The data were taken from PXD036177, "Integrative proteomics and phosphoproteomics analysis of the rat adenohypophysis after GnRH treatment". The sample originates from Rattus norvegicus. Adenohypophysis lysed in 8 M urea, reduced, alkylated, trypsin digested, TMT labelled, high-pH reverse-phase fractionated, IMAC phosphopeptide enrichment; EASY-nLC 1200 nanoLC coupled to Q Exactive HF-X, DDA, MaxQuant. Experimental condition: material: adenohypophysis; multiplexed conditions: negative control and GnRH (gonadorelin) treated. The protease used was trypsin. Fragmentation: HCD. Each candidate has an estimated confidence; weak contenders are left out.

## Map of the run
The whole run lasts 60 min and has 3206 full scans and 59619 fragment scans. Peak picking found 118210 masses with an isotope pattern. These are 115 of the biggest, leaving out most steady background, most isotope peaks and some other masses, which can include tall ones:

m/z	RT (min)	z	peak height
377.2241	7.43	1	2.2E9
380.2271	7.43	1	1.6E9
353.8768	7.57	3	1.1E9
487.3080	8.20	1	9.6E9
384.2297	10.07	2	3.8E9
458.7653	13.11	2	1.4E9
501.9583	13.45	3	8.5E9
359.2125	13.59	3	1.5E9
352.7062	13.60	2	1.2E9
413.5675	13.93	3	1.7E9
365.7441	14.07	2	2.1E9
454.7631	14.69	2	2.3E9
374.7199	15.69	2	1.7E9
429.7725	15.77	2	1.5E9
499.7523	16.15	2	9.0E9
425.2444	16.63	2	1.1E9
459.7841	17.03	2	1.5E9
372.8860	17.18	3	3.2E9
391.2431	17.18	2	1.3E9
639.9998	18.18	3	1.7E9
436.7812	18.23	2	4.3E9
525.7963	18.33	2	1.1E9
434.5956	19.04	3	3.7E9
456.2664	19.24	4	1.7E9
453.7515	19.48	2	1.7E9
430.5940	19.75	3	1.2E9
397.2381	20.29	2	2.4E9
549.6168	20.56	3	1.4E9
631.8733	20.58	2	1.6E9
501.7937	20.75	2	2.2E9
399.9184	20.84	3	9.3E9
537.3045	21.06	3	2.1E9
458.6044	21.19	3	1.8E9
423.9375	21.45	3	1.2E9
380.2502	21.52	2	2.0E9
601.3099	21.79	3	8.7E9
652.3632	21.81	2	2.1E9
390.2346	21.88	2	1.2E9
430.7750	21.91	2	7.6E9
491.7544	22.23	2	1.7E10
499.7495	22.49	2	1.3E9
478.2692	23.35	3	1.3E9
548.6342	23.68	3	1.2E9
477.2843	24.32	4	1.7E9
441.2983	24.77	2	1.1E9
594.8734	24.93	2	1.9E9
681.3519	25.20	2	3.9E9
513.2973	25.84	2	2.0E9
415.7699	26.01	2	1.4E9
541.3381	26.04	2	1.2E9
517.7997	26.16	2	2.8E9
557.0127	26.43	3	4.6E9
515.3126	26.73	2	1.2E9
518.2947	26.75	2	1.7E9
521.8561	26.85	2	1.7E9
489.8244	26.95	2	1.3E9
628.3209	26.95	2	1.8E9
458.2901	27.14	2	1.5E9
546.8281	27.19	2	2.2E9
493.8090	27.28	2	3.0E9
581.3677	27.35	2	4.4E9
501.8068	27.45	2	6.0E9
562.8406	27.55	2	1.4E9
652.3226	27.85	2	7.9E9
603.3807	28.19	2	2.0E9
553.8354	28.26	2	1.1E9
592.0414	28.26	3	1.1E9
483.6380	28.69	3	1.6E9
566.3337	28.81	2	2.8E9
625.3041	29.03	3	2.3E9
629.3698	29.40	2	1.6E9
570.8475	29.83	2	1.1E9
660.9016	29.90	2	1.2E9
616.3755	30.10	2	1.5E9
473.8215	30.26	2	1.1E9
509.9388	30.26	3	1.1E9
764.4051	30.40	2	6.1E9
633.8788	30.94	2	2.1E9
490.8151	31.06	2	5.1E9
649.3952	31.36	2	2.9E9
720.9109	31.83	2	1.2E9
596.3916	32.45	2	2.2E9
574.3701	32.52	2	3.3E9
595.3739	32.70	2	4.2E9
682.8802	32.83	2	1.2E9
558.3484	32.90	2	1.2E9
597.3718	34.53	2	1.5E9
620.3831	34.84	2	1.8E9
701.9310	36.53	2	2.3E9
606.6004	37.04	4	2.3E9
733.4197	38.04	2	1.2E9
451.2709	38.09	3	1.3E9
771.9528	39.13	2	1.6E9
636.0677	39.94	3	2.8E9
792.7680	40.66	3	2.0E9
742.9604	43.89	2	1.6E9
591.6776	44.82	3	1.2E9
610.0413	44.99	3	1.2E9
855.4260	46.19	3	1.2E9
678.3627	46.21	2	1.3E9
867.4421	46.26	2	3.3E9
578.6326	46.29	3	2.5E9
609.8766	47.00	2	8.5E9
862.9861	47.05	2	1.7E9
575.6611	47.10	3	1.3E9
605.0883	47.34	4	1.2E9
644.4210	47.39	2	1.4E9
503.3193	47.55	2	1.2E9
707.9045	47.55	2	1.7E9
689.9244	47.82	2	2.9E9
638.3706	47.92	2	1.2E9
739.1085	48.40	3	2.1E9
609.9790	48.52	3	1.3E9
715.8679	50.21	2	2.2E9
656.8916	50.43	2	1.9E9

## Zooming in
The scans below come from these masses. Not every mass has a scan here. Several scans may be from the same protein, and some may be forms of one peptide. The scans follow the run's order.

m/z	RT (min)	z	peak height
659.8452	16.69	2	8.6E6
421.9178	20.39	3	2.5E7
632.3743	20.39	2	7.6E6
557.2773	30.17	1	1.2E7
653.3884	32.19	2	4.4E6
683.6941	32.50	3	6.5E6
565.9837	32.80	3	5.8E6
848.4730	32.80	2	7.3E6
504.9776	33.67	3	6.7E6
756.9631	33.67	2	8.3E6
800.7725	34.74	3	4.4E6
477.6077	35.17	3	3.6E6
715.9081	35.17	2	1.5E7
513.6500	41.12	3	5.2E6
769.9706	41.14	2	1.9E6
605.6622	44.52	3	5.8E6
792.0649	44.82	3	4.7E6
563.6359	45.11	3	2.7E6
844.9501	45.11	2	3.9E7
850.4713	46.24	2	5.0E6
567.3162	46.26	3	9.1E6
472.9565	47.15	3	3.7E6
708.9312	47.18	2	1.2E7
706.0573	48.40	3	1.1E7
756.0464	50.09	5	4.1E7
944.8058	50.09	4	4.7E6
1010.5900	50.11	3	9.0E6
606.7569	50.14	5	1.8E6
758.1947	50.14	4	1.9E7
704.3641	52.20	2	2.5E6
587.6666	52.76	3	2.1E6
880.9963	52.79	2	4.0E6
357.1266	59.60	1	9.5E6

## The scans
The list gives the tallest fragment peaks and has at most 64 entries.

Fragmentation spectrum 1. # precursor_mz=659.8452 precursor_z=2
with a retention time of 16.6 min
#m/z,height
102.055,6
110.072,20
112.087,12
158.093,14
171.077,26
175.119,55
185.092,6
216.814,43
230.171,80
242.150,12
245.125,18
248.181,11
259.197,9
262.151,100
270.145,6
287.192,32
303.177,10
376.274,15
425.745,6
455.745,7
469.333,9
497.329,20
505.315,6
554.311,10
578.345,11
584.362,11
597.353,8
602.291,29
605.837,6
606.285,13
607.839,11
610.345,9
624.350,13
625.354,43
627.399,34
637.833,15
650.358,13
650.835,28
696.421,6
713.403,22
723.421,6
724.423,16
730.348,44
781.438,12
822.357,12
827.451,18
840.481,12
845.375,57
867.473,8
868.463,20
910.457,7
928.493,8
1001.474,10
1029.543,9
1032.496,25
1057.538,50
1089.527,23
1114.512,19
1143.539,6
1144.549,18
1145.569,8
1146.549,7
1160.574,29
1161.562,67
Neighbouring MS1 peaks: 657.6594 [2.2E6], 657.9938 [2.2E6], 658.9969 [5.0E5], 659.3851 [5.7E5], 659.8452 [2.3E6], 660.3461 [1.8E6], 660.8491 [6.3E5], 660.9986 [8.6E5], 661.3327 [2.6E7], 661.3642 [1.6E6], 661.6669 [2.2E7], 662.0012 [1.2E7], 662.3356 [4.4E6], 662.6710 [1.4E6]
Proposed peptide: (tmt)-GPLSENTESR (almost certain)
Peak identities: 262.151 y2, 230.171 intact tag, 175.119 y1, 1057.538 b8, 287.192 b1, 650.835 p-H2O²⁺, 1032.496 y9, 713.403 b5, 497.329 b3, 245.125 y2-NH3, 827.451 b6, 158.093 y1-NH3, 606.285 y5, 112.087 imm. R-NH3, 822.357 y7, 584.362 b4, 1029.543 a8, 259.197 a1, 469.333 a3, 928.493 b7, 102.055 imm. E

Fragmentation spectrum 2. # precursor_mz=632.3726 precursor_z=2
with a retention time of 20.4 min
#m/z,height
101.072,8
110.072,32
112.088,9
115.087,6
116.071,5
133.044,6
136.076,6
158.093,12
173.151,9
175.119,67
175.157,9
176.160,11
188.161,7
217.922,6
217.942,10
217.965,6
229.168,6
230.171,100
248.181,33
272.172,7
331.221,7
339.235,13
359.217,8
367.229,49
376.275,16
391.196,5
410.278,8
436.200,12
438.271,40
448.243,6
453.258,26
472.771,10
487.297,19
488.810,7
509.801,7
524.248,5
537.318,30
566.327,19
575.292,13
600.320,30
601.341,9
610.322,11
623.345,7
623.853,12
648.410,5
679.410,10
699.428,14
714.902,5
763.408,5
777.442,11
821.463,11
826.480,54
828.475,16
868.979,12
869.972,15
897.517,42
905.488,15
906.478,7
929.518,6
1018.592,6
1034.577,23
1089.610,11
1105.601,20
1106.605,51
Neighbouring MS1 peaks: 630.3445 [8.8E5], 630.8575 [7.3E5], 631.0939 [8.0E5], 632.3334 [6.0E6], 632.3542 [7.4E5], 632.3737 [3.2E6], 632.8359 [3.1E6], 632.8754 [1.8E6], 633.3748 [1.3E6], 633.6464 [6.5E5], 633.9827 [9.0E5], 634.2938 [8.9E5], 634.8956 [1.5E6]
Proposed peptide: (tmt)-HAPIEQLAR (almost certain)
Peak identities: 230.171 intact tag, 175.119 y1, 826.480 y7, 367.229 b1, 897.517 y8, 438.271 b2, 110.072 imm. H, 453.258 b6²⁺, 487.297 y4, 905.488 b6, 339.235 a1, 623.853 p-NH3²⁺, 158.093 y1-NH3, 1089.610 b8, 777.442 b5, 112.088 imm. R-NH3, 410.278 a2, 101.072 imm. Q, 509.801 b7²⁺, 1018.592 b7, 648.410 b4

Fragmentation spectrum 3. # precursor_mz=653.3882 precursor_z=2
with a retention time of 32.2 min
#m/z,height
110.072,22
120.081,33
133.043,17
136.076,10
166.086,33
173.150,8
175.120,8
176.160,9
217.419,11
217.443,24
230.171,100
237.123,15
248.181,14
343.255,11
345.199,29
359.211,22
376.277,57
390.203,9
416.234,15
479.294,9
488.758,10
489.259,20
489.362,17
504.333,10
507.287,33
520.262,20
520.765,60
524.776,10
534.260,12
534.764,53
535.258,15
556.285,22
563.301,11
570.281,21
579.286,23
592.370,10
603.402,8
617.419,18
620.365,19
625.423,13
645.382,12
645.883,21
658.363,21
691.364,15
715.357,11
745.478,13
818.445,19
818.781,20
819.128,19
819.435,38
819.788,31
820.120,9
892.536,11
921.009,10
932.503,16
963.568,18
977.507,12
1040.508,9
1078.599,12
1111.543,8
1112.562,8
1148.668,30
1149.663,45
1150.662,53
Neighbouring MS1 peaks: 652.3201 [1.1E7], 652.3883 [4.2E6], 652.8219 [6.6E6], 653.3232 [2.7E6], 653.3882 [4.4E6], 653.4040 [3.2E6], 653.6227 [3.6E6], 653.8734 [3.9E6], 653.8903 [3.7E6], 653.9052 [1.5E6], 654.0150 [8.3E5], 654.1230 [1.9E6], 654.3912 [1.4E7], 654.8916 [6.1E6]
Proposed peptide: unidentified

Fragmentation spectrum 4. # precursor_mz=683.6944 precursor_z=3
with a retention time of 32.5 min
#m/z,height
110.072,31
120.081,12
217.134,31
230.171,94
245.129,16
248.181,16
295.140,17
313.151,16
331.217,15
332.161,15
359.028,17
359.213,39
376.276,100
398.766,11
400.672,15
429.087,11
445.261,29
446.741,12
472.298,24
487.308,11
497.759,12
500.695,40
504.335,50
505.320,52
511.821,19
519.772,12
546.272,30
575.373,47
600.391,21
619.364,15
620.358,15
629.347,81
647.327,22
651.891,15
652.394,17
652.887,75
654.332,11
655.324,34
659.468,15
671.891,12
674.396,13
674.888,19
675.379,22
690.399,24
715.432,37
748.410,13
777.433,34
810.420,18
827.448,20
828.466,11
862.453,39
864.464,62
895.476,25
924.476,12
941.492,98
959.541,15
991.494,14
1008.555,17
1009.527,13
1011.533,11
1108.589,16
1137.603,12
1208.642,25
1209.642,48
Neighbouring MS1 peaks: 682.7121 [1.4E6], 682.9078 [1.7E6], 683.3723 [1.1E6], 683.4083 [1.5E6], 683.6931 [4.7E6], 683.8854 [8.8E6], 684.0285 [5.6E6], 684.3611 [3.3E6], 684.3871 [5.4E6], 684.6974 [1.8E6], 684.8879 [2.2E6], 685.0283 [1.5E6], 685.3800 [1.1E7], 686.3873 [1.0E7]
Proposed peptide: (tmt)-TNPSPTNPFSSDAQK(tmt) (almost certain)
Peak identities: 376.276 y1, 941.492 b7, 230.171 intact tag, 629.347 b4, 864.464 y6, 504.335 y2, 575.373 y3, 777.433 y5, 445.261 b2, 690.399 y4, 827.448 b6, 810.420 b6-NH3, 295.140 internal-PTN-H2O, 313.151 internal-PTN, 1108.589 y8, 331.217 b1, 332.161 internal-PFS, 497.759 y7-NH3²⁺, 120.081 imm. F, 487.308 y2-NH3, 1011.533 y7

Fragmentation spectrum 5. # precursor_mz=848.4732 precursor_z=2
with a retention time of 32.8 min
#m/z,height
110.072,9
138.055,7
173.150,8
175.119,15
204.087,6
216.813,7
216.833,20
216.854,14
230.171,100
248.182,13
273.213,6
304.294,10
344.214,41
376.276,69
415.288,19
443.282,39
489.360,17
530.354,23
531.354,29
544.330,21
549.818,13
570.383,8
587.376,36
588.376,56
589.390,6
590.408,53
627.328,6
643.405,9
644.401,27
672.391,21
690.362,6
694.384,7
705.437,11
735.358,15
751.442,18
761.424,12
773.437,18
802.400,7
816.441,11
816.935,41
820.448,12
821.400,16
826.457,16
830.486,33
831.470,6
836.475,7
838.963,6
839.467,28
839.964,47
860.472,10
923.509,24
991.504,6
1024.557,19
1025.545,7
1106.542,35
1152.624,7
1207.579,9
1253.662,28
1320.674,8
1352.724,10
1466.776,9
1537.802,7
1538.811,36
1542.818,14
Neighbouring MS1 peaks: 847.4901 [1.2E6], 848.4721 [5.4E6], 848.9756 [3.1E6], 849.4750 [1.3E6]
Proposed peptide: (tmt)-NVTQTSMDTLK(tmt) (almost certain)
Peak identities: 230.171 intact tag, 376.276 y1, 590.408 y3, 839.964 p-NH3²⁺, 344.214 b1, 443.282 b2, 1106.542 b8, 839.467 p-H2O²⁺, 1253.662 y9, 923.509 y6, 672.391 b4, 544.330 b3, 415.288 a2, 1024.557 y7, 773.437 b5, 489.360 y2, 705.437 y4, 860.472 b6, 1352.724 y10, 1207.579 b9, 1320.674 b10, 1152.624 y8, 836.475 y5, 627.328 y9²⁺, 991.504 b7

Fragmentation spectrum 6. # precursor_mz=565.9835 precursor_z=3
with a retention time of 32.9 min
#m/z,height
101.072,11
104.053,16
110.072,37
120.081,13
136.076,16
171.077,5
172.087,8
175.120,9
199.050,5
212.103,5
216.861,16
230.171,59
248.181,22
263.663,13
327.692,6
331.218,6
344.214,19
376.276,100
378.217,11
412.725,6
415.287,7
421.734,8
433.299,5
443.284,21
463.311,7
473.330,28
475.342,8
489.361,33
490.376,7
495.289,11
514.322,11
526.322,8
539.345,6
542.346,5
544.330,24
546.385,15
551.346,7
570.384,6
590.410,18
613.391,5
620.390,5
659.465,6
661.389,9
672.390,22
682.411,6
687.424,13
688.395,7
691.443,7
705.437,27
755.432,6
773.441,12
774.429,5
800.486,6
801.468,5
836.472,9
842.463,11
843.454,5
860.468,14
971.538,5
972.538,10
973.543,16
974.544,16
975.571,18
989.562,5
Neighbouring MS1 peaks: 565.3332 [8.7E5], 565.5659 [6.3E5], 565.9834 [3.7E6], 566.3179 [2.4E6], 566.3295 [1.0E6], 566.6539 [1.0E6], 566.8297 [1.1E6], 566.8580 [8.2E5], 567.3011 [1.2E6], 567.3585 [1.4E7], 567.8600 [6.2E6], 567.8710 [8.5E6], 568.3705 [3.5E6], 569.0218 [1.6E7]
Same neutral mass as scan 5, in a different charge state and at about the same time. Recurring here: scan 5's b4, b5, b6, y1, y2, y3, y4 and y5.
Proposed peptide: (tmt)-NVTQTSMDTLK(tmt) (almost certain)
Peak identities: 376.276 y1, 230.171 intact tag, 489.361 y2, 705.437 y4, 544.330 b3, 672.390 b4, 443.284 b2, 344.214 b1, 590.410 y3, 104.053 imm. M, 860.468 b6, 687.424 y4-H2O, 773.441 b5, 101.072 imm. Q, 842.463 b6-H2O, 836.472 y5, 526.322 b3-H2O, 415.287 a2, 755.432 b5-H2O

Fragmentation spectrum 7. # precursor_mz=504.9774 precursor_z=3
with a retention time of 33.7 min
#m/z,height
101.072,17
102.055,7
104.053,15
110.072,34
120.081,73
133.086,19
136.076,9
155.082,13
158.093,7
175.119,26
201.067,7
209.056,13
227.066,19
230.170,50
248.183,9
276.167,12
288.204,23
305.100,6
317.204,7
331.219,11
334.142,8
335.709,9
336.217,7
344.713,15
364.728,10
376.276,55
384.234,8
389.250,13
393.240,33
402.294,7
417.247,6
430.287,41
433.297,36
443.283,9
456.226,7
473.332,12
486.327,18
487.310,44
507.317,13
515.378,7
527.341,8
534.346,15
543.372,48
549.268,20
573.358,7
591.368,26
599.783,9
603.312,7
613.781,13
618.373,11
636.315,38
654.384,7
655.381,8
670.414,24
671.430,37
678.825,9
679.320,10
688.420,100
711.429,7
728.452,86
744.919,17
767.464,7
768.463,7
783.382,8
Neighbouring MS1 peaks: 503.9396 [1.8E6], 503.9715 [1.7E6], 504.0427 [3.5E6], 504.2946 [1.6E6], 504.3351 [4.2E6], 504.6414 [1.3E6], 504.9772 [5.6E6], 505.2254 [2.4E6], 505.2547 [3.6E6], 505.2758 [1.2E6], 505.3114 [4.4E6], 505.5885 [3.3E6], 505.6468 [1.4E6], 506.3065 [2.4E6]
Proposed peptide: (tmt)-SLIQGPPGTGK(tmt) (almost certain)
Peak identities: 688.420 y5, 728.452 b5, 376.276 y1, 230.170 intact tag, 543.372 b3, 430.287 b2, 671.430 b4, 433.297 y2, 393.240 y6²⁺, 591.368 y4, 670.414 y5-H2O, 101.072 imm. Q, 534.346 y3, 344.713 y5²⁺, 155.082 internal-GP, 335.709 y5-H2O²⁺, 384.234 y6-H2O²⁺, 573.358 y4-H2O, 515.378 a3, 317.204 b1, 711.429 b5-NH3, 767.464 y6-H2O, 402.294 a2

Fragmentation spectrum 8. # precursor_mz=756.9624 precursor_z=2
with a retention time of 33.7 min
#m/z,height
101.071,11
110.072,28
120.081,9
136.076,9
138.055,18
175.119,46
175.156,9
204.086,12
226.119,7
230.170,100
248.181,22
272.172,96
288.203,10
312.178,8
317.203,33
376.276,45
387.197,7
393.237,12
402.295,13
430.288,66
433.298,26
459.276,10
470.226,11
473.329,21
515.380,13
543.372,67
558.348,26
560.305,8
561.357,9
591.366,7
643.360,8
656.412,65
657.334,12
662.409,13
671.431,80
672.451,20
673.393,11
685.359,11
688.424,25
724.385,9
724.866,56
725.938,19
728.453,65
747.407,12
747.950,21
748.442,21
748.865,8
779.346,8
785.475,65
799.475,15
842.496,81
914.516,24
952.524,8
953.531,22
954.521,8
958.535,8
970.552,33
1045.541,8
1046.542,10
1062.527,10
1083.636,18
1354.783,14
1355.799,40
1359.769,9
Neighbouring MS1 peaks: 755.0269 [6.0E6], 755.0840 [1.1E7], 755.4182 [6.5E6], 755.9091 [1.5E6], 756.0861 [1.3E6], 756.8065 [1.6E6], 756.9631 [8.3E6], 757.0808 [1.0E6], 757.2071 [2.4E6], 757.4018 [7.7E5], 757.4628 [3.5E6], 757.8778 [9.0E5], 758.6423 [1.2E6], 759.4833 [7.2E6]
Same neutral mass as scan 7, in a different charge state and at about the same time. Recurring here: scan 7's b3, b4, b5, y1, y2, y4, y5 and y6²⁺.
Proposed peptide: (tmt)-SLIQGPPGTGK(tmt) (almost certain)
Peak identities: 230.170 intact tag, 842.496 y7, 671.431 b4, 543.372 b3, 430.288 b2, 785.475 y6, 728.453 b5, 376.276 y1, 317.203 b1, 970.552 y8, 433.298 y2, 688.424 y5, 953.531 y8-NH3, 748.442 p-NH3²⁺, 747.950 p-H2O²⁺, 1083.636 y9, 402.295 a2, 515.380 a3, 393.237 y6²⁺, 101.071 imm. Q, 591.366 y4

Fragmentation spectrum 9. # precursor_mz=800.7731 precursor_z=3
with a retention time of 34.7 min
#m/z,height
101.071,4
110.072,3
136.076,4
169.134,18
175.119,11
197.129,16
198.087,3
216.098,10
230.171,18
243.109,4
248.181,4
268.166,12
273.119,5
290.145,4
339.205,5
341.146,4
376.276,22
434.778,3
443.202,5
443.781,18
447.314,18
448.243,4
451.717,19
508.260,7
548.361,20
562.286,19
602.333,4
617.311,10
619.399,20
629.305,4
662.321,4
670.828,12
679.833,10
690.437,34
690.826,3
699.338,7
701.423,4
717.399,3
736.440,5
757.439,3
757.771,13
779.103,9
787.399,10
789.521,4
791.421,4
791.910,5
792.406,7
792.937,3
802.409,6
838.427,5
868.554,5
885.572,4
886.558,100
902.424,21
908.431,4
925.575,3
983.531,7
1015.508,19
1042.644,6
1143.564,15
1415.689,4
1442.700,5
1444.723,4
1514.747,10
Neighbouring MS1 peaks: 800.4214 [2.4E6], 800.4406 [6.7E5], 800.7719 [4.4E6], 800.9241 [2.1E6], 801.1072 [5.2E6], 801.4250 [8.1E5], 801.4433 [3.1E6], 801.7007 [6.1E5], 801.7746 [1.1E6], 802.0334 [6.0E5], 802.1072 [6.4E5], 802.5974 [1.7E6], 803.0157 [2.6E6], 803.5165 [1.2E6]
Proposed peptide: (tmt)-AM(ox)NPQDLQNTGVPVAATAK(tmt) (almost certain)
Peak identities: 886.558 y7, 690.437 y5, 376.276 y1, 902.424 b6, 548.361 y3, 619.399 y4, 562.286 b3, 1015.508 b7, 169.134 internal-VP-CO, 443.781 y7²⁺, 230.171 intact tag, 447.314 y2, 197.129 internal-VP, 1143.564 b8, 268.166 internal-PVA, 787.399 b5, 1514.747 b12, 216.098 internal-NT, 1042.644 y9, 339.205 internal-PVAA, 273.119 internal-NTG, 838.427 b6-CH4SO, 868.554 y7-H2O, 243.109 internal-QN, 341.146 internal-PQD, 448.243 b2, 101.071 imm. Q, 1415.689 b11, 198.087 internal-NT-H2O, 434.778 y7-H2O²⁺

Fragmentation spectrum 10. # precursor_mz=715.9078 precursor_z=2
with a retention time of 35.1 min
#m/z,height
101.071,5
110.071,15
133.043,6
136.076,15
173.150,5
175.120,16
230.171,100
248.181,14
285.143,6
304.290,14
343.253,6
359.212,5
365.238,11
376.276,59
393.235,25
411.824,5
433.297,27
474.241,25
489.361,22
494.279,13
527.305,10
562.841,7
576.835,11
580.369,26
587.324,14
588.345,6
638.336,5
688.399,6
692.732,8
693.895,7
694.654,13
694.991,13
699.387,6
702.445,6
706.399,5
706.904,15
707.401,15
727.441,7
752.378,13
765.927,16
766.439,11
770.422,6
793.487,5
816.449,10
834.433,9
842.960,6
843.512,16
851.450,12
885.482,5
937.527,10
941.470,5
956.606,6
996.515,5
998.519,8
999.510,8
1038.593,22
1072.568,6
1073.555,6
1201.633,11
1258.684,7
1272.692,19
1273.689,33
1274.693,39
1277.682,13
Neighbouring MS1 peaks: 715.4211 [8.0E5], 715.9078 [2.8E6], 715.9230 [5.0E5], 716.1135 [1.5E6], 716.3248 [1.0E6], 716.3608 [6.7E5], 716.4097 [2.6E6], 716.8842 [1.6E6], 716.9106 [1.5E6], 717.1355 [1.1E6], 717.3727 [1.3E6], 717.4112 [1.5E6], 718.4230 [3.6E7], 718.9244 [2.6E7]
Proposed peptide: (tmt)-YTGSNVFGK(tmt) (almost certain)
Peak identities: 230.171 intact tag, 376.276 y1, 433.297 y2, 580.369 y3, 393.235 b1, 1038.593 y8, 136.076 imm. Y, 707.401 p-NH3²⁺, 706.904 p-H2O²⁺, 494.279 b2, 752.378 b5, 851.450 b6, 365.238 a1, 937.527 y7, 834.433 b6-NH3, 998.519 b7, 638.336 b4, 793.487 y5

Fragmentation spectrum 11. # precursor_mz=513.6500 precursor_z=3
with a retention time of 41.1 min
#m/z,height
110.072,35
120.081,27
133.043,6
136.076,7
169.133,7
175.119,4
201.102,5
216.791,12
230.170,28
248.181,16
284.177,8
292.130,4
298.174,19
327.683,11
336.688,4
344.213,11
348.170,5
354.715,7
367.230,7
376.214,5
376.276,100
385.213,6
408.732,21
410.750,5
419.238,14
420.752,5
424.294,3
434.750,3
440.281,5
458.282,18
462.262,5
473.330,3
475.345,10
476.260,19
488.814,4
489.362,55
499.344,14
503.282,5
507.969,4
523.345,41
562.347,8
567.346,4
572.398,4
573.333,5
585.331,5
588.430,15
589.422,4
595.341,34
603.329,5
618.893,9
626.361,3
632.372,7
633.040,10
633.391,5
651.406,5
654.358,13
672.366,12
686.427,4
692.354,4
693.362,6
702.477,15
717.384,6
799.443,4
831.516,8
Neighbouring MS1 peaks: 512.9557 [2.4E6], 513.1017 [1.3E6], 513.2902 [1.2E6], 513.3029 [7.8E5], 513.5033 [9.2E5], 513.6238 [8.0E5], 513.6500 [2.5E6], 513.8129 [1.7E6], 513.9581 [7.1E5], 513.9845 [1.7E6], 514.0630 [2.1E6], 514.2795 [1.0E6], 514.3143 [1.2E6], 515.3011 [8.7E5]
Proposed peptide: (tmt)-LDHLENVIK(tmt) (almost certain)
Peak identities: 376.276 y1, 489.362 y2, 110.072 imm. H, 595.341 b3, 230.170 intact tag, 298.174 b3²⁺, 476.260 b6²⁺, 458.282 b2, 588.430 y3, 702.477 y4, 419.238 b5²⁺, 831.516 y5, 354.715 b4²⁺, 573.333 b8-H2O²⁺, 507.969 p-NH3³⁺, 567.346 a3

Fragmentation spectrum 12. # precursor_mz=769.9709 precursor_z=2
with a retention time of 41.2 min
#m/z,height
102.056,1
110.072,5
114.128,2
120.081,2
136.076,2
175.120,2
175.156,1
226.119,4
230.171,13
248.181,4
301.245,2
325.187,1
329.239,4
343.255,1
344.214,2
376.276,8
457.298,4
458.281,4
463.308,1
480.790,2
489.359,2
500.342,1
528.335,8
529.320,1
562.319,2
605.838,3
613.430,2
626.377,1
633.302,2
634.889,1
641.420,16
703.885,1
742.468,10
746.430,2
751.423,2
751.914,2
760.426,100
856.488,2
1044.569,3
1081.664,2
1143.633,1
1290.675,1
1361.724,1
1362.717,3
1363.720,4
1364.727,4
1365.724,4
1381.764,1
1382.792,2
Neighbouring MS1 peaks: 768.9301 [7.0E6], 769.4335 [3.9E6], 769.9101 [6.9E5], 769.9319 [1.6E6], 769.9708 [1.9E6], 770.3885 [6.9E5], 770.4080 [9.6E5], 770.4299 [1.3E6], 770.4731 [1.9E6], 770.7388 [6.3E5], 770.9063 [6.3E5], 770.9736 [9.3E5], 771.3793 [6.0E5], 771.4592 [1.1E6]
Proposed peptide: (tmt)-LDIVHENLK(tmt) (less likely); else (tmt)-LDHLENVIK(tmt) (less likely)
Another sequence also explains some of the peaks.
Peak identities for the first candidate: 230.171 intact tag, 376.276 y1, 110.072 imm. H, 458.281 b2, 489.359 y2, 1081.664 y7, 102.056 imm. E, 343.255 b1

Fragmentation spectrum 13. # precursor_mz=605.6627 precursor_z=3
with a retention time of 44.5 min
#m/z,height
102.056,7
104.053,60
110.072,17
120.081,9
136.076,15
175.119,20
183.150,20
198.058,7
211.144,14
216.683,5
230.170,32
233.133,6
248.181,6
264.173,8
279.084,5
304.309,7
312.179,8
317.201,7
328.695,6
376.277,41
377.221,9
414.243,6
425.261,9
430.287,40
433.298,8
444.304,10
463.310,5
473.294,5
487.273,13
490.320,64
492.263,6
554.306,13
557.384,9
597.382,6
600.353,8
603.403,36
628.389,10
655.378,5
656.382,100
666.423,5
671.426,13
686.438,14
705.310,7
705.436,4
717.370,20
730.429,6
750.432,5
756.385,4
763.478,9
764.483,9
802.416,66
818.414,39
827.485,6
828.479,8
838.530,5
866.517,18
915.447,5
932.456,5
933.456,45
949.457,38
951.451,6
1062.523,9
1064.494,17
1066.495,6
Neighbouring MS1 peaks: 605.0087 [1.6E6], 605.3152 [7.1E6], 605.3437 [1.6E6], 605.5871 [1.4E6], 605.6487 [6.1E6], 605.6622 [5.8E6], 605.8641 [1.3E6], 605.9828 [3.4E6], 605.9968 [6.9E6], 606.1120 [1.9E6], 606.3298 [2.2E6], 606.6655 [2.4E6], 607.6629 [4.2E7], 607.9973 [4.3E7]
Proposed peptide: (tmt)-SLPEPLMTYELHR (almost certain)
Peak identities: 656.382 b4, 104.053 imm. M, 430.287 b2, 818.414 y6, 949.457 y7, 230.170 intact tag, 175.119 y1, 717.370 y5, 866.517 b6, 110.072 imm. H, 136.076 imm. Y, 554.306 y4, 628.389 a4, 425.261 y3, 312.179 y2, 102.056 imm. E, 317.201 b1, 838.530 a6

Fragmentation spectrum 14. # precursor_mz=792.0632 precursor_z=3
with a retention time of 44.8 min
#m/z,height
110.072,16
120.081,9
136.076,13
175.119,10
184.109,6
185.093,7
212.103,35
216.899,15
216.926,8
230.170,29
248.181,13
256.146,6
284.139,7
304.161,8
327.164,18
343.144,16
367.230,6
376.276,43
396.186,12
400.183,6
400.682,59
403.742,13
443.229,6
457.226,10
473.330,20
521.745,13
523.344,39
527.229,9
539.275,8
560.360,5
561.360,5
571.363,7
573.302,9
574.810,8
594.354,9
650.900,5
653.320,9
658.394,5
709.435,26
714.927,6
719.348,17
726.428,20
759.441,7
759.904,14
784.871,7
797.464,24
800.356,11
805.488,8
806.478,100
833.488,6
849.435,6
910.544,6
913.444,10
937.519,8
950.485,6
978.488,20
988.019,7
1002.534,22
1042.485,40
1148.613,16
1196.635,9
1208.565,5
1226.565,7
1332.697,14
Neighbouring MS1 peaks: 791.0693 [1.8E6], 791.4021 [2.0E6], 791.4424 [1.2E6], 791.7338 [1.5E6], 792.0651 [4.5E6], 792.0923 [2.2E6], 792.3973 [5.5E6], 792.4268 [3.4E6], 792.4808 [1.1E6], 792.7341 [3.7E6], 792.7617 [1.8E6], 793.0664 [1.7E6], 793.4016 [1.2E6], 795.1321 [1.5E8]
Proposed peptide: (tmt)-HGDNM(ox)LEPSPNMPWFK(tmt) (almost certain)
Peak identities: 806.478 y4, 400.682 b5²⁺, 376.276 y1, 1042.485 b7, 523.344 y2, 212.103 internal-PN, 230.170 intact tag, 978.488 b7-CH4SO, 327.164 b4²⁺, 110.072 imm. H, 1148.613 y7, 343.144 internal-PNM, 1332.697 y9, 403.742 y4²⁺, 521.745 b7²⁺, 396.186 internal-PSPN, 800.356 b5, 457.226 b6²⁺, 913.444 b6, 653.320 b4, 120.081 imm. F, 527.229 internal-PSPNM, 539.275 b3, 574.810 y7²⁺, 937.519 y5, 284.139 internal-PW, 1226.565 b9, 185.093 internal-PS, 184.109 internal-PN-CO, 256.146 internal-PW-CO, 367.230 b1, 1208.565 b9-H2O

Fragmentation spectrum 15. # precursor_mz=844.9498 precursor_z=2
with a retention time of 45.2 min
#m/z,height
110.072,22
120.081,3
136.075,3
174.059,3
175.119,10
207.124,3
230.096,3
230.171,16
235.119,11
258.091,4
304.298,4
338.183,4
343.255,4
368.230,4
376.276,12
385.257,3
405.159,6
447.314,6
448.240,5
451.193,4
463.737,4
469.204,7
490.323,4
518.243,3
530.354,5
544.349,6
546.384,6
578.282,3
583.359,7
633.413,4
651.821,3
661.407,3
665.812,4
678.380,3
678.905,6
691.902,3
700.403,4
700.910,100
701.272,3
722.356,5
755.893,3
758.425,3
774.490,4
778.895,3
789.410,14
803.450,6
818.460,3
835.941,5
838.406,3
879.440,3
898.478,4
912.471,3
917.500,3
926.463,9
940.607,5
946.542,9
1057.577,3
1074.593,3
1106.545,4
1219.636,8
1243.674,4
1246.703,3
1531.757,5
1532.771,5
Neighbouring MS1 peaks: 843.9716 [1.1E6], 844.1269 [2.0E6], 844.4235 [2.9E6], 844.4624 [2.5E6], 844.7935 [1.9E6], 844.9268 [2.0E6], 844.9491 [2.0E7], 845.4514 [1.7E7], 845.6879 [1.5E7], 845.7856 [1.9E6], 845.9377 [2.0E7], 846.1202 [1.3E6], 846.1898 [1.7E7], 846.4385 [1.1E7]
Proposed peptide: (ac)-MDPSEFK(tmt)PTPLR (almost certain)
Peak identities: 700.910 y10²⁺, 230.171 intact tag, 175.119 y1, 583.359 y5, 544.349 y7²⁺, 835.941 p-H2O²⁺, 1106.545 b7, 368.230 y3-NH3, 385.257 y3, 758.425 y11²⁺, 174.059 b1, 818.460 internal-PSEFK(tmt), 120.081 imm. F, 691.902 y10-H2O²⁺

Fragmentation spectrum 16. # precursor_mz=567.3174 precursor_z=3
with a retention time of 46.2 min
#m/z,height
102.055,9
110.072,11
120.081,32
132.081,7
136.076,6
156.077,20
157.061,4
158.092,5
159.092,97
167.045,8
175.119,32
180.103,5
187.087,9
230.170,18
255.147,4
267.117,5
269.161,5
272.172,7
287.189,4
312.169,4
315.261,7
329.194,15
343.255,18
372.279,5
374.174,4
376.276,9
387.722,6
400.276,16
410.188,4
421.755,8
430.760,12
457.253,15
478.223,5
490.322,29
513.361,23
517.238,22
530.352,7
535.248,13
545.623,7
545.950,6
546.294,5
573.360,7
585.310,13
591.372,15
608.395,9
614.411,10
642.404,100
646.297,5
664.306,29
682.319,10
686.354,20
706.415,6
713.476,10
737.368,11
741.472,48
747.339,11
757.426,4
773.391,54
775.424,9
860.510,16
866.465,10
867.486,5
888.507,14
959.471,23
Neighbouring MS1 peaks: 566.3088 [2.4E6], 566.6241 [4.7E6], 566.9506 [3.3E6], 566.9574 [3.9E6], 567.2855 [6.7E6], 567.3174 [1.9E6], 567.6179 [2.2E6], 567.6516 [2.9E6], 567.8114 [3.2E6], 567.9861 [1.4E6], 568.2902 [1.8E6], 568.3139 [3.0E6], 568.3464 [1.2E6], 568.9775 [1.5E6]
Proposed peptide: (tmt)-GILEVWSTQQGPR (almost certain)
Peak identities: 642.404 b4, 159.092 imm. W, 773.391 y7, 741.472 b5, 175.119 y1, 513.361 b3, 959.471 y8, 686.354 y6, 230.170 intact tag, 400.276 b2, 329.194 y3, 457.253 y4, 585.310 y5, 614.411 a4, 713.476 a5, 102.055 imm. E, 272.172 y2, 372.279 a2, 158.092 y1-NH3, 312.169 y3-NH3, 255.147 y2-NH3, 287.189 b1

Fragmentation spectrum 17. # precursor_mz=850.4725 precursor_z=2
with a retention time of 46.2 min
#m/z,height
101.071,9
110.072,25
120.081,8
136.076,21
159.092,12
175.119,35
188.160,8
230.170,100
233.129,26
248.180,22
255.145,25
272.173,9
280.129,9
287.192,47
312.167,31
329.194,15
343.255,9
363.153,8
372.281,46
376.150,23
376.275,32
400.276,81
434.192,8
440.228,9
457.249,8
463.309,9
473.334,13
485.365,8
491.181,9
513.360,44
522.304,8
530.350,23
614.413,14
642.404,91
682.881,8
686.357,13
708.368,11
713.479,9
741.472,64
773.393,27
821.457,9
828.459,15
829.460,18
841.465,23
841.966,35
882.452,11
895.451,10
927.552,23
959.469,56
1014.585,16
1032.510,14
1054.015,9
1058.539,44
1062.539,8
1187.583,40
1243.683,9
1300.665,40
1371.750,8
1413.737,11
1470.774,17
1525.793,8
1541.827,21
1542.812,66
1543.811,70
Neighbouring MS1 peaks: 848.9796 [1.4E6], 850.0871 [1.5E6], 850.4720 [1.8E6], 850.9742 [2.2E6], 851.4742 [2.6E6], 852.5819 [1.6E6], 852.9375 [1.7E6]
Same neutral mass as scan 16, at another charge and at about the same time. The peaks in common include scan 16's b5, y1, y2, y3, y4, y6, y7 and y8.
Proposed peptide: (tmt)-GILEVWSTQQGPR (almost certain)
Peak identities: 230.170 intact tag, 642.404 b4, 400.276 b2, 741.472 b5, 959.469 y8, 287.192 b1, 372.281 a2, 513.360 b3, 1058.539 y9, 1187.583 y10, 1300.665 y11, 175.119 y1, 841.966 p-NH3²⁺, 312.167 y3-NH3, 773.393 y7, 255.145 y2-NH3, 841.465 p-H2O²⁺, 927.552 b6, 1014.585 b7, 329.194 y3, 686.357 y6, 159.092 imm. W, 1413.737 y12, 101.071 imm. Q, 440.228 y4-NH3, 1243.683 b9, 272.173 y2, 713.479 a5, 485.365 a3, 1371.750 b10, 457.249 y4

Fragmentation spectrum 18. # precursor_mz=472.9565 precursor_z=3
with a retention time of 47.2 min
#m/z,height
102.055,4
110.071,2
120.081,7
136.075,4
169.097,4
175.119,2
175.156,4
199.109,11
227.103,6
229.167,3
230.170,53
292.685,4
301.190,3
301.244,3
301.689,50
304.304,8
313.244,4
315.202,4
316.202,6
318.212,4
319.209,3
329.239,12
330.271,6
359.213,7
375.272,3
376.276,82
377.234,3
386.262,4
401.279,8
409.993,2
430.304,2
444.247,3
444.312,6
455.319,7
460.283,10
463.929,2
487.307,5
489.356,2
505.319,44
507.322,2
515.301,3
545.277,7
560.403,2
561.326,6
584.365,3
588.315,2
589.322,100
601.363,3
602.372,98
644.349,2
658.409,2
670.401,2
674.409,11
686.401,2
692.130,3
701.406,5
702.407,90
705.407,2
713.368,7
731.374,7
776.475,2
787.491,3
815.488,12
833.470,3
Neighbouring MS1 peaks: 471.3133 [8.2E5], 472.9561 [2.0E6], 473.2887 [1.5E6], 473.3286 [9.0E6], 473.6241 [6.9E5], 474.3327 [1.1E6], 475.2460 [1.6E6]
Proposed peptide: (tmt)-VMELLPEK(tmt) (almost certain)
Peak identities: 589.322 b3, 602.372 y3, 702.407 b4, 376.276 y1, 230.170 intact tag, 301.689 y3²⁺, 505.319 y2, 815.488 b5, 329.239 b1, 199.109 internal-PE-CO, 674.409 a4, 460.283 b2, 561.326 a3, 227.103 internal-PE, 487.307 y2-H2O, 102.055 imm. E, 292.685 y3-H2O²⁺, 787.491 a5, 301.244 a1, 584.365 y3-H2O

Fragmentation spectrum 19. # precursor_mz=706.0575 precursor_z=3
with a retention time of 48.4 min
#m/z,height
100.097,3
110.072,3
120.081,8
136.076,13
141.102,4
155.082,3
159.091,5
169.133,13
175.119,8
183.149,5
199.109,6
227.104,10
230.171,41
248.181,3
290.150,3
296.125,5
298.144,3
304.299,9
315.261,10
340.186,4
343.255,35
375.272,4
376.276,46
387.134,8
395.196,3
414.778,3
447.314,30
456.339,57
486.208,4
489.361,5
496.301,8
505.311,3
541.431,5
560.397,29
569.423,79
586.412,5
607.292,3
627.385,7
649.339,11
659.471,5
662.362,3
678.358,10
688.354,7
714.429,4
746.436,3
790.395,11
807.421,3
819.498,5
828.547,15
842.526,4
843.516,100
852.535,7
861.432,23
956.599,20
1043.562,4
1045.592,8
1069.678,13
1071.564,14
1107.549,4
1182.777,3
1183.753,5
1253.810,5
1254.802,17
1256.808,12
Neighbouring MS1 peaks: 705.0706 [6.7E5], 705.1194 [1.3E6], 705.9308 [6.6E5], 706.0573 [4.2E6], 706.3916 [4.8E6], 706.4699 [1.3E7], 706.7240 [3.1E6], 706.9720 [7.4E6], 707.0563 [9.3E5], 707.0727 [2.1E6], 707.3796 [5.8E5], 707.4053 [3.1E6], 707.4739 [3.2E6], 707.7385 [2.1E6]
Proposed peptide: (tmt)-GVSWSDPLPEC(cam)VIAK(tmt) (almost certain)
Peak identities: 376.276 y1, 230.171 intact tag, 447.314 y2, 560.397 y3, 861.432 b6, 1071.564 b8, 387.134 internal-PEC(cam), 1045.592 y7, 819.498 y5, 659.471 y4, 159.091 imm. W, 340.186 internal-LPE

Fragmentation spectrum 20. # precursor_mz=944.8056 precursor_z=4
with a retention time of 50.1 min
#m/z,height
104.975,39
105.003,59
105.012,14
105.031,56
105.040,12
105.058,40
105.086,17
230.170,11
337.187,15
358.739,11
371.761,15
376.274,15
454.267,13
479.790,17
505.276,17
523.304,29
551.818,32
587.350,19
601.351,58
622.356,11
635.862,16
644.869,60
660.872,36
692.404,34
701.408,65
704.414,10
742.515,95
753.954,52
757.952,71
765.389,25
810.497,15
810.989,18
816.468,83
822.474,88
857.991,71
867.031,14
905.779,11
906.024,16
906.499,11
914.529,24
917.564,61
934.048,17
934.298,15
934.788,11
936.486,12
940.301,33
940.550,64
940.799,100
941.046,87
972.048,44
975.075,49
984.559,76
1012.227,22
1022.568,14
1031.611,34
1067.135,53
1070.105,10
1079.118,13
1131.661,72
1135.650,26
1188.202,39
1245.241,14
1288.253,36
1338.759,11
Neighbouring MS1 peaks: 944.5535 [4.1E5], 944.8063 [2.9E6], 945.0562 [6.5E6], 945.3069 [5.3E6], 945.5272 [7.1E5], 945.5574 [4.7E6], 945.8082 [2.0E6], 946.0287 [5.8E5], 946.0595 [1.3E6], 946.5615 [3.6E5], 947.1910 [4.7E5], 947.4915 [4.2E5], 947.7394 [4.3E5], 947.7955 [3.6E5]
Proposed peptide: (tmt)-K(tmt)EGNASGVSLLEALDTILPPTRPTDK(tmt)PLR (almost certain)
Peak identities: 940.799 p-NH3⁴⁺ 13C, 742.515 y4, 822.474 b12²⁺, 941.046 p-NH3⁴⁺ 13C2, 1131.661 y18²⁺, 857.991 b13²⁺, 757.952 b11²⁺, 701.408 b10²⁺, 940.550 p-NH3⁴⁺, 917.564 y14²⁺, 644.869 b9²⁺, 601.351 b8²⁺, 1067.135 y17²⁺, 753.954 y11²⁺, 975.075 y15²⁺, 972.048 b15²⁺, 1188.202 y19²⁺, 1288.253 y21²⁺, 1031.611 y16²⁺, 692.404 b10-H2O²⁺, 940.301 p-H2O⁴⁺, 551.818 b7²⁺, 523.304 b6²⁺, 1135.650 b18²⁺, 914.529 b14²⁺, 1012.227 b25³⁺, 479.790 b5²⁺, 635.862 b9-H2O²⁺, 906.024 b14-NH3²⁺, 371.761 y4²⁺, 810.497 y12²⁺, 1022.568 b16²⁺, 867.031 y13²⁺, 1079.118 b17²⁺, 230.170 intact tag, 358.739 b2²⁺, 1070.105 b17-H2O²⁺

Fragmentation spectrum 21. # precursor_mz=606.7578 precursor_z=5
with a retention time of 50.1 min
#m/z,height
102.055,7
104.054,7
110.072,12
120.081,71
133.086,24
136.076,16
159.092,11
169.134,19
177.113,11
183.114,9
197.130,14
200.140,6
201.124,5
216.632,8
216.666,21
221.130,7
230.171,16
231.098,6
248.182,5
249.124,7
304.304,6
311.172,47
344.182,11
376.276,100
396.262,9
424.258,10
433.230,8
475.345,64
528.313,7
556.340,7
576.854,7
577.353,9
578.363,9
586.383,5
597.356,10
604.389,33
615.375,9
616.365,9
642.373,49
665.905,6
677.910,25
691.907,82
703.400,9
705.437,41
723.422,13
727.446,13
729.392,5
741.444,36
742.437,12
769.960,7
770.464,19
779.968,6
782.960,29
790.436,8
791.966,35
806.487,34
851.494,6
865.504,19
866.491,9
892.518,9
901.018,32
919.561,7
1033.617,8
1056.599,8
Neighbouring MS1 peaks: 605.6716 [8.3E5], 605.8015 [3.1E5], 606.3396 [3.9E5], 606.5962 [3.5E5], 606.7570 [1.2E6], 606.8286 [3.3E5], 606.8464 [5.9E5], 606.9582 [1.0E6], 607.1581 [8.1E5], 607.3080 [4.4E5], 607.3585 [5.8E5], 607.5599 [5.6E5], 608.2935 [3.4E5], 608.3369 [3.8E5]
Proposed peptide: (tmt)-VETGILRPGMVVTFAPVNITTEVK(tmt) (almost certain)
Peak identities: 376.276 y1, 691.907 b11²⁺, 120.081 imm. F, 475.345 y2, 642.373 b10²⁺, 311.172 internal-PVN, 705.437 y4, 741.444 b12²⁺, 791.966 b13²⁺, 806.487 y5, 604.389 y3, 901.018 b15²⁺, 782.960 b13-H2O²⁺, 865.504 b14²⁺, 169.134 internal-PV-CO, 230.171 intact tag, 197.130 internal-PV, 424.258 internal-PVNI, 892.518 b15-NH3²⁺, 183.114 internal-VT-H2O, 615.375 y9²⁺, 577.353 b9²⁺ 13C, 1033.617 y7, 249.124 internal-TF, 221.130 internal-TF-CO, 576.854 b9²⁺, 102.055 imm. E, 919.561 y6, 104.054 imm. M, 231.098 internal-ET, 586.383 y3-H2O, 201.124 internal-VT

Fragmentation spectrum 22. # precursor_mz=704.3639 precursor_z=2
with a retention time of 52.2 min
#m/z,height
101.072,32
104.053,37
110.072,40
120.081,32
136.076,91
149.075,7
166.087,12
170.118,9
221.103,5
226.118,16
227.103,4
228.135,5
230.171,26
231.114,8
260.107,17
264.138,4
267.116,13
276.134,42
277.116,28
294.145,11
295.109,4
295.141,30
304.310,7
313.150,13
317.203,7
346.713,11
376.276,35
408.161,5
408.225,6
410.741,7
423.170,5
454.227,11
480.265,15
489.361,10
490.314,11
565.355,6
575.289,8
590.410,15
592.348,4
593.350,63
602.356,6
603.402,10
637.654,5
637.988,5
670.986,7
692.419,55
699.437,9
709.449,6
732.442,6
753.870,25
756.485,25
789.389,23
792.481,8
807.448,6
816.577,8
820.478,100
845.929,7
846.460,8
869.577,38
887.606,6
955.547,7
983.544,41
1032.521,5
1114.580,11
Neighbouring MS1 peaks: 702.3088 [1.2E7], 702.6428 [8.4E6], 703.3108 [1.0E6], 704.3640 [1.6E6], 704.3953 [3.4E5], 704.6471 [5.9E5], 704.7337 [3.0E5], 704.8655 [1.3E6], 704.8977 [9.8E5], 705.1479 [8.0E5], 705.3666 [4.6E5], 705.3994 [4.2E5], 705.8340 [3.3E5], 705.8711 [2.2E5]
Proposed peptide: (tmt)-SYLVQYMQF (almost certain)
Peak identities: 820.478 b5, 136.076 imm. Y, 593.350 b3, 692.419 b4, 276.134 y2-H2O, 983.544 b6, 104.053 imm. M, 120.081 imm. F, 101.072 imm. Q, 277.116 y2-NH3, 230.171 intact tag, 260.107 internal-MQ, 480.265 b2, 267.116 internal-YM-CO, 166.087 y1, 294.145 y2, 1114.580 b7, 792.481 a5, 317.203 b1, 955.547 a6, 565.355 a3, 408.161 y3-NH3, 423.170 internal-QYM, 228.135 internal-VQ, 295.109 internal-YM

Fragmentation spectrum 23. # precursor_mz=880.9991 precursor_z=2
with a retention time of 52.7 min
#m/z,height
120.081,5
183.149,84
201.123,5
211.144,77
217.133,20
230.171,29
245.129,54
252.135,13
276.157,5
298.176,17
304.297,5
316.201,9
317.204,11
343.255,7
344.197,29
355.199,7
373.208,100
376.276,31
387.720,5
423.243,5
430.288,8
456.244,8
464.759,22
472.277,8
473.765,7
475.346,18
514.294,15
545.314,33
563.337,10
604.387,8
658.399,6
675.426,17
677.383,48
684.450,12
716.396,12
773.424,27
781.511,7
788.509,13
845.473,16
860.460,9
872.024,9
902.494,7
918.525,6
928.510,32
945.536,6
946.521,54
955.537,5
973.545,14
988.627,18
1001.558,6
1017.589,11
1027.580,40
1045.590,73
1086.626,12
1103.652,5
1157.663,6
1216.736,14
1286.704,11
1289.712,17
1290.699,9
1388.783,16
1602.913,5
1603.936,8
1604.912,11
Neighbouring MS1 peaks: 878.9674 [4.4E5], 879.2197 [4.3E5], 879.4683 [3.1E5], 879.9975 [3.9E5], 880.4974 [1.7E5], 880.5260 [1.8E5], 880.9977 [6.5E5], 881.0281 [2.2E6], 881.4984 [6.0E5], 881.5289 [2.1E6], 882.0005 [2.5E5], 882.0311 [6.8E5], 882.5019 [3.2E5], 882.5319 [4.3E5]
Proposed peptide: (tmt)-IGYNPATVPFVPISG (almost certain)
Peak identities: 373.208 y4, 1045.590 b8, 946.521 b7, 677.383 b4, 1027.580 b8-H2O, 928.510 b7-H2O, 230.171 intact tag, 344.197 internal-VPF, 1289.712 b10, 298.176 internal-TVP, 845.473 b6, 1388.783 b11, 716.396 y7, 1017.589 a8, 563.337 b3, 472.277 y5, 355.199 y4-H2O, 343.255 b1, 918.525 a7, 120.081 imm. F, 276.157 y3

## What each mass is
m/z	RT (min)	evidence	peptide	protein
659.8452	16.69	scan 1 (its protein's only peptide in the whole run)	(tmt)-GPLSENTESR	Mrps9 (rests on one peptide)
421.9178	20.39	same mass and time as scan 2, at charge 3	(tmt)-HAPIEQLAR	Numb
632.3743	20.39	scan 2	(tmt)-HAPIEQLAR	Numb
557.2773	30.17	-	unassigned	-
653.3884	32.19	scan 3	unassigned	-
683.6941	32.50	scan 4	(tmt)-TNPSPTNPFSSDAQK(tmt)	Numb
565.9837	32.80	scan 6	(tmt)-NVTQTSMDTLK(tmt)	Rab3gap2
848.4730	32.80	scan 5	(tmt)-NVTQTSMDTLK(tmt)	Rab3gap2
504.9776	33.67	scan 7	(tmt)-SLIQGPPGTGK(tmt)	Upf1
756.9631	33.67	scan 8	(tmt)-SLIQGPPGTGK(tmt)	Upf1
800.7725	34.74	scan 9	(tmt)-AM(ox)NPQDLQNTGVPVAATAK(tmt)	Rab3gap2
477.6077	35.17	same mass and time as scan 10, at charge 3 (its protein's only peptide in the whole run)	(tmt)-YTGSNVFGK(tmt)	Otulinl (rests on one peptide)
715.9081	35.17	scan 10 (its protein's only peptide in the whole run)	(tmt)-YTGSNVFGK(tmt)	Otulinl (rests on one peptide)
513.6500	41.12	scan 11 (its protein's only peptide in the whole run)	(tmt)-LDHLENVIK(tmt)	Galnt18 (rests on one peptide)
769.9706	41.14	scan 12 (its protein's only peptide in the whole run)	(tmt)-LDIVHENLK(tmt) (only a guess)	Cdk17, if the peptide is right (rests on one peptide)
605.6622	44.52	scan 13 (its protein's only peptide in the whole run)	(tmt)-SLPEPLMTYELHR	Arhgap10 (rests on one peptide)
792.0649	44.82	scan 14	(tmt)-HGDNM(ox)LEPSPNMPWFK(tmt)	Eef1a2
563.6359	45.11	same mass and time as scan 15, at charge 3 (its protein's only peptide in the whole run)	(ac)-MDPSEFK(tmt)PTPLR	Swi5 (rests on one peptide)
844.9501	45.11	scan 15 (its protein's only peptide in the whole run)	(ac)-MDPSEFK(tmt)PTPLR	Swi5 (rests on one peptide)
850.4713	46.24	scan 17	(tmt)-GILEVWSTQQGPR	Rab3gap2
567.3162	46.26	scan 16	(tmt)-GILEVWSTQQGPR	Rab3gap2
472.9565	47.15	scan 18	(tmt)-VMELLPEK(tmt)	Rab3gap2
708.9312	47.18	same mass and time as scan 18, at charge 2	(tmt)-VMELLPEK(tmt)	Rab3gap2
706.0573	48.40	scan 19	(tmt)-GVSWSDPLPEC(cam)VIAK(tmt)	C4bpa
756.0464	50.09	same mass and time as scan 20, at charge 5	(tmt)-K(tmt)EGNASGVSLLEALDTILPPTRPTDK(tmt)PLR	Eef1a2
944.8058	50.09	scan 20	(tmt)-K(tmt)EGNASGVSLLEALDTILPPTRPTDK(tmt)PLR	Eef1a2
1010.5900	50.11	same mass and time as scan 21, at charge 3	(tmt)-VETGILRPGMVVTFAPVNITTEVK(tmt)	Eef1a2
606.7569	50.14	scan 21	(tmt)-VETGILRPGMVVTFAPVNITTEVK(tmt)	Eef1a2
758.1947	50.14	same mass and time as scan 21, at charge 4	(tmt)-VETGILRPGMVVTFAPVNITTEVK(tmt)	Eef1a2
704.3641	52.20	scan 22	(tmt)-SYLVQYMQF	Upf1
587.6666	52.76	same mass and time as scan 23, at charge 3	(tmt)-IGYNPATVPFVPISG	Eef1a2
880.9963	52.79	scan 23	(tmt)-IGYNPATVPFVPISG	Eef1a2
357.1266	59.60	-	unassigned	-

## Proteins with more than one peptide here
- Scans 2 and 4: 2 peptides of Protein numb homolog (Numb, Q2LC84). These scans cover residues 264-272 and 632-646 of its 652 residues.
- Scans 5, 6, 9, 16, 17 and 18: 4 peptides of Rab3 GTPase-activating protein non-catalytic subunit (Rab3gap2, Q5U1Z0). These scans cover residues 471-483, 609-619, 1336-1354 and 1359-1366 of its 1386 residues.
- Scans 7, 8 and 22: 2 peptides of Regulator of nonsense transcripts 1 (Upf1, A0A0U1RS25). These scans cover residues 494-504 and 807-815 of its 1124 residues.
- Scans 14, 20, 21 and 23: 4 peptides of Elongation factor 1-alpha 2 (Eef1a2, P62632). These scans cover residues 181-195, 197-212, 219-247 and 267-290 of its 463 residues.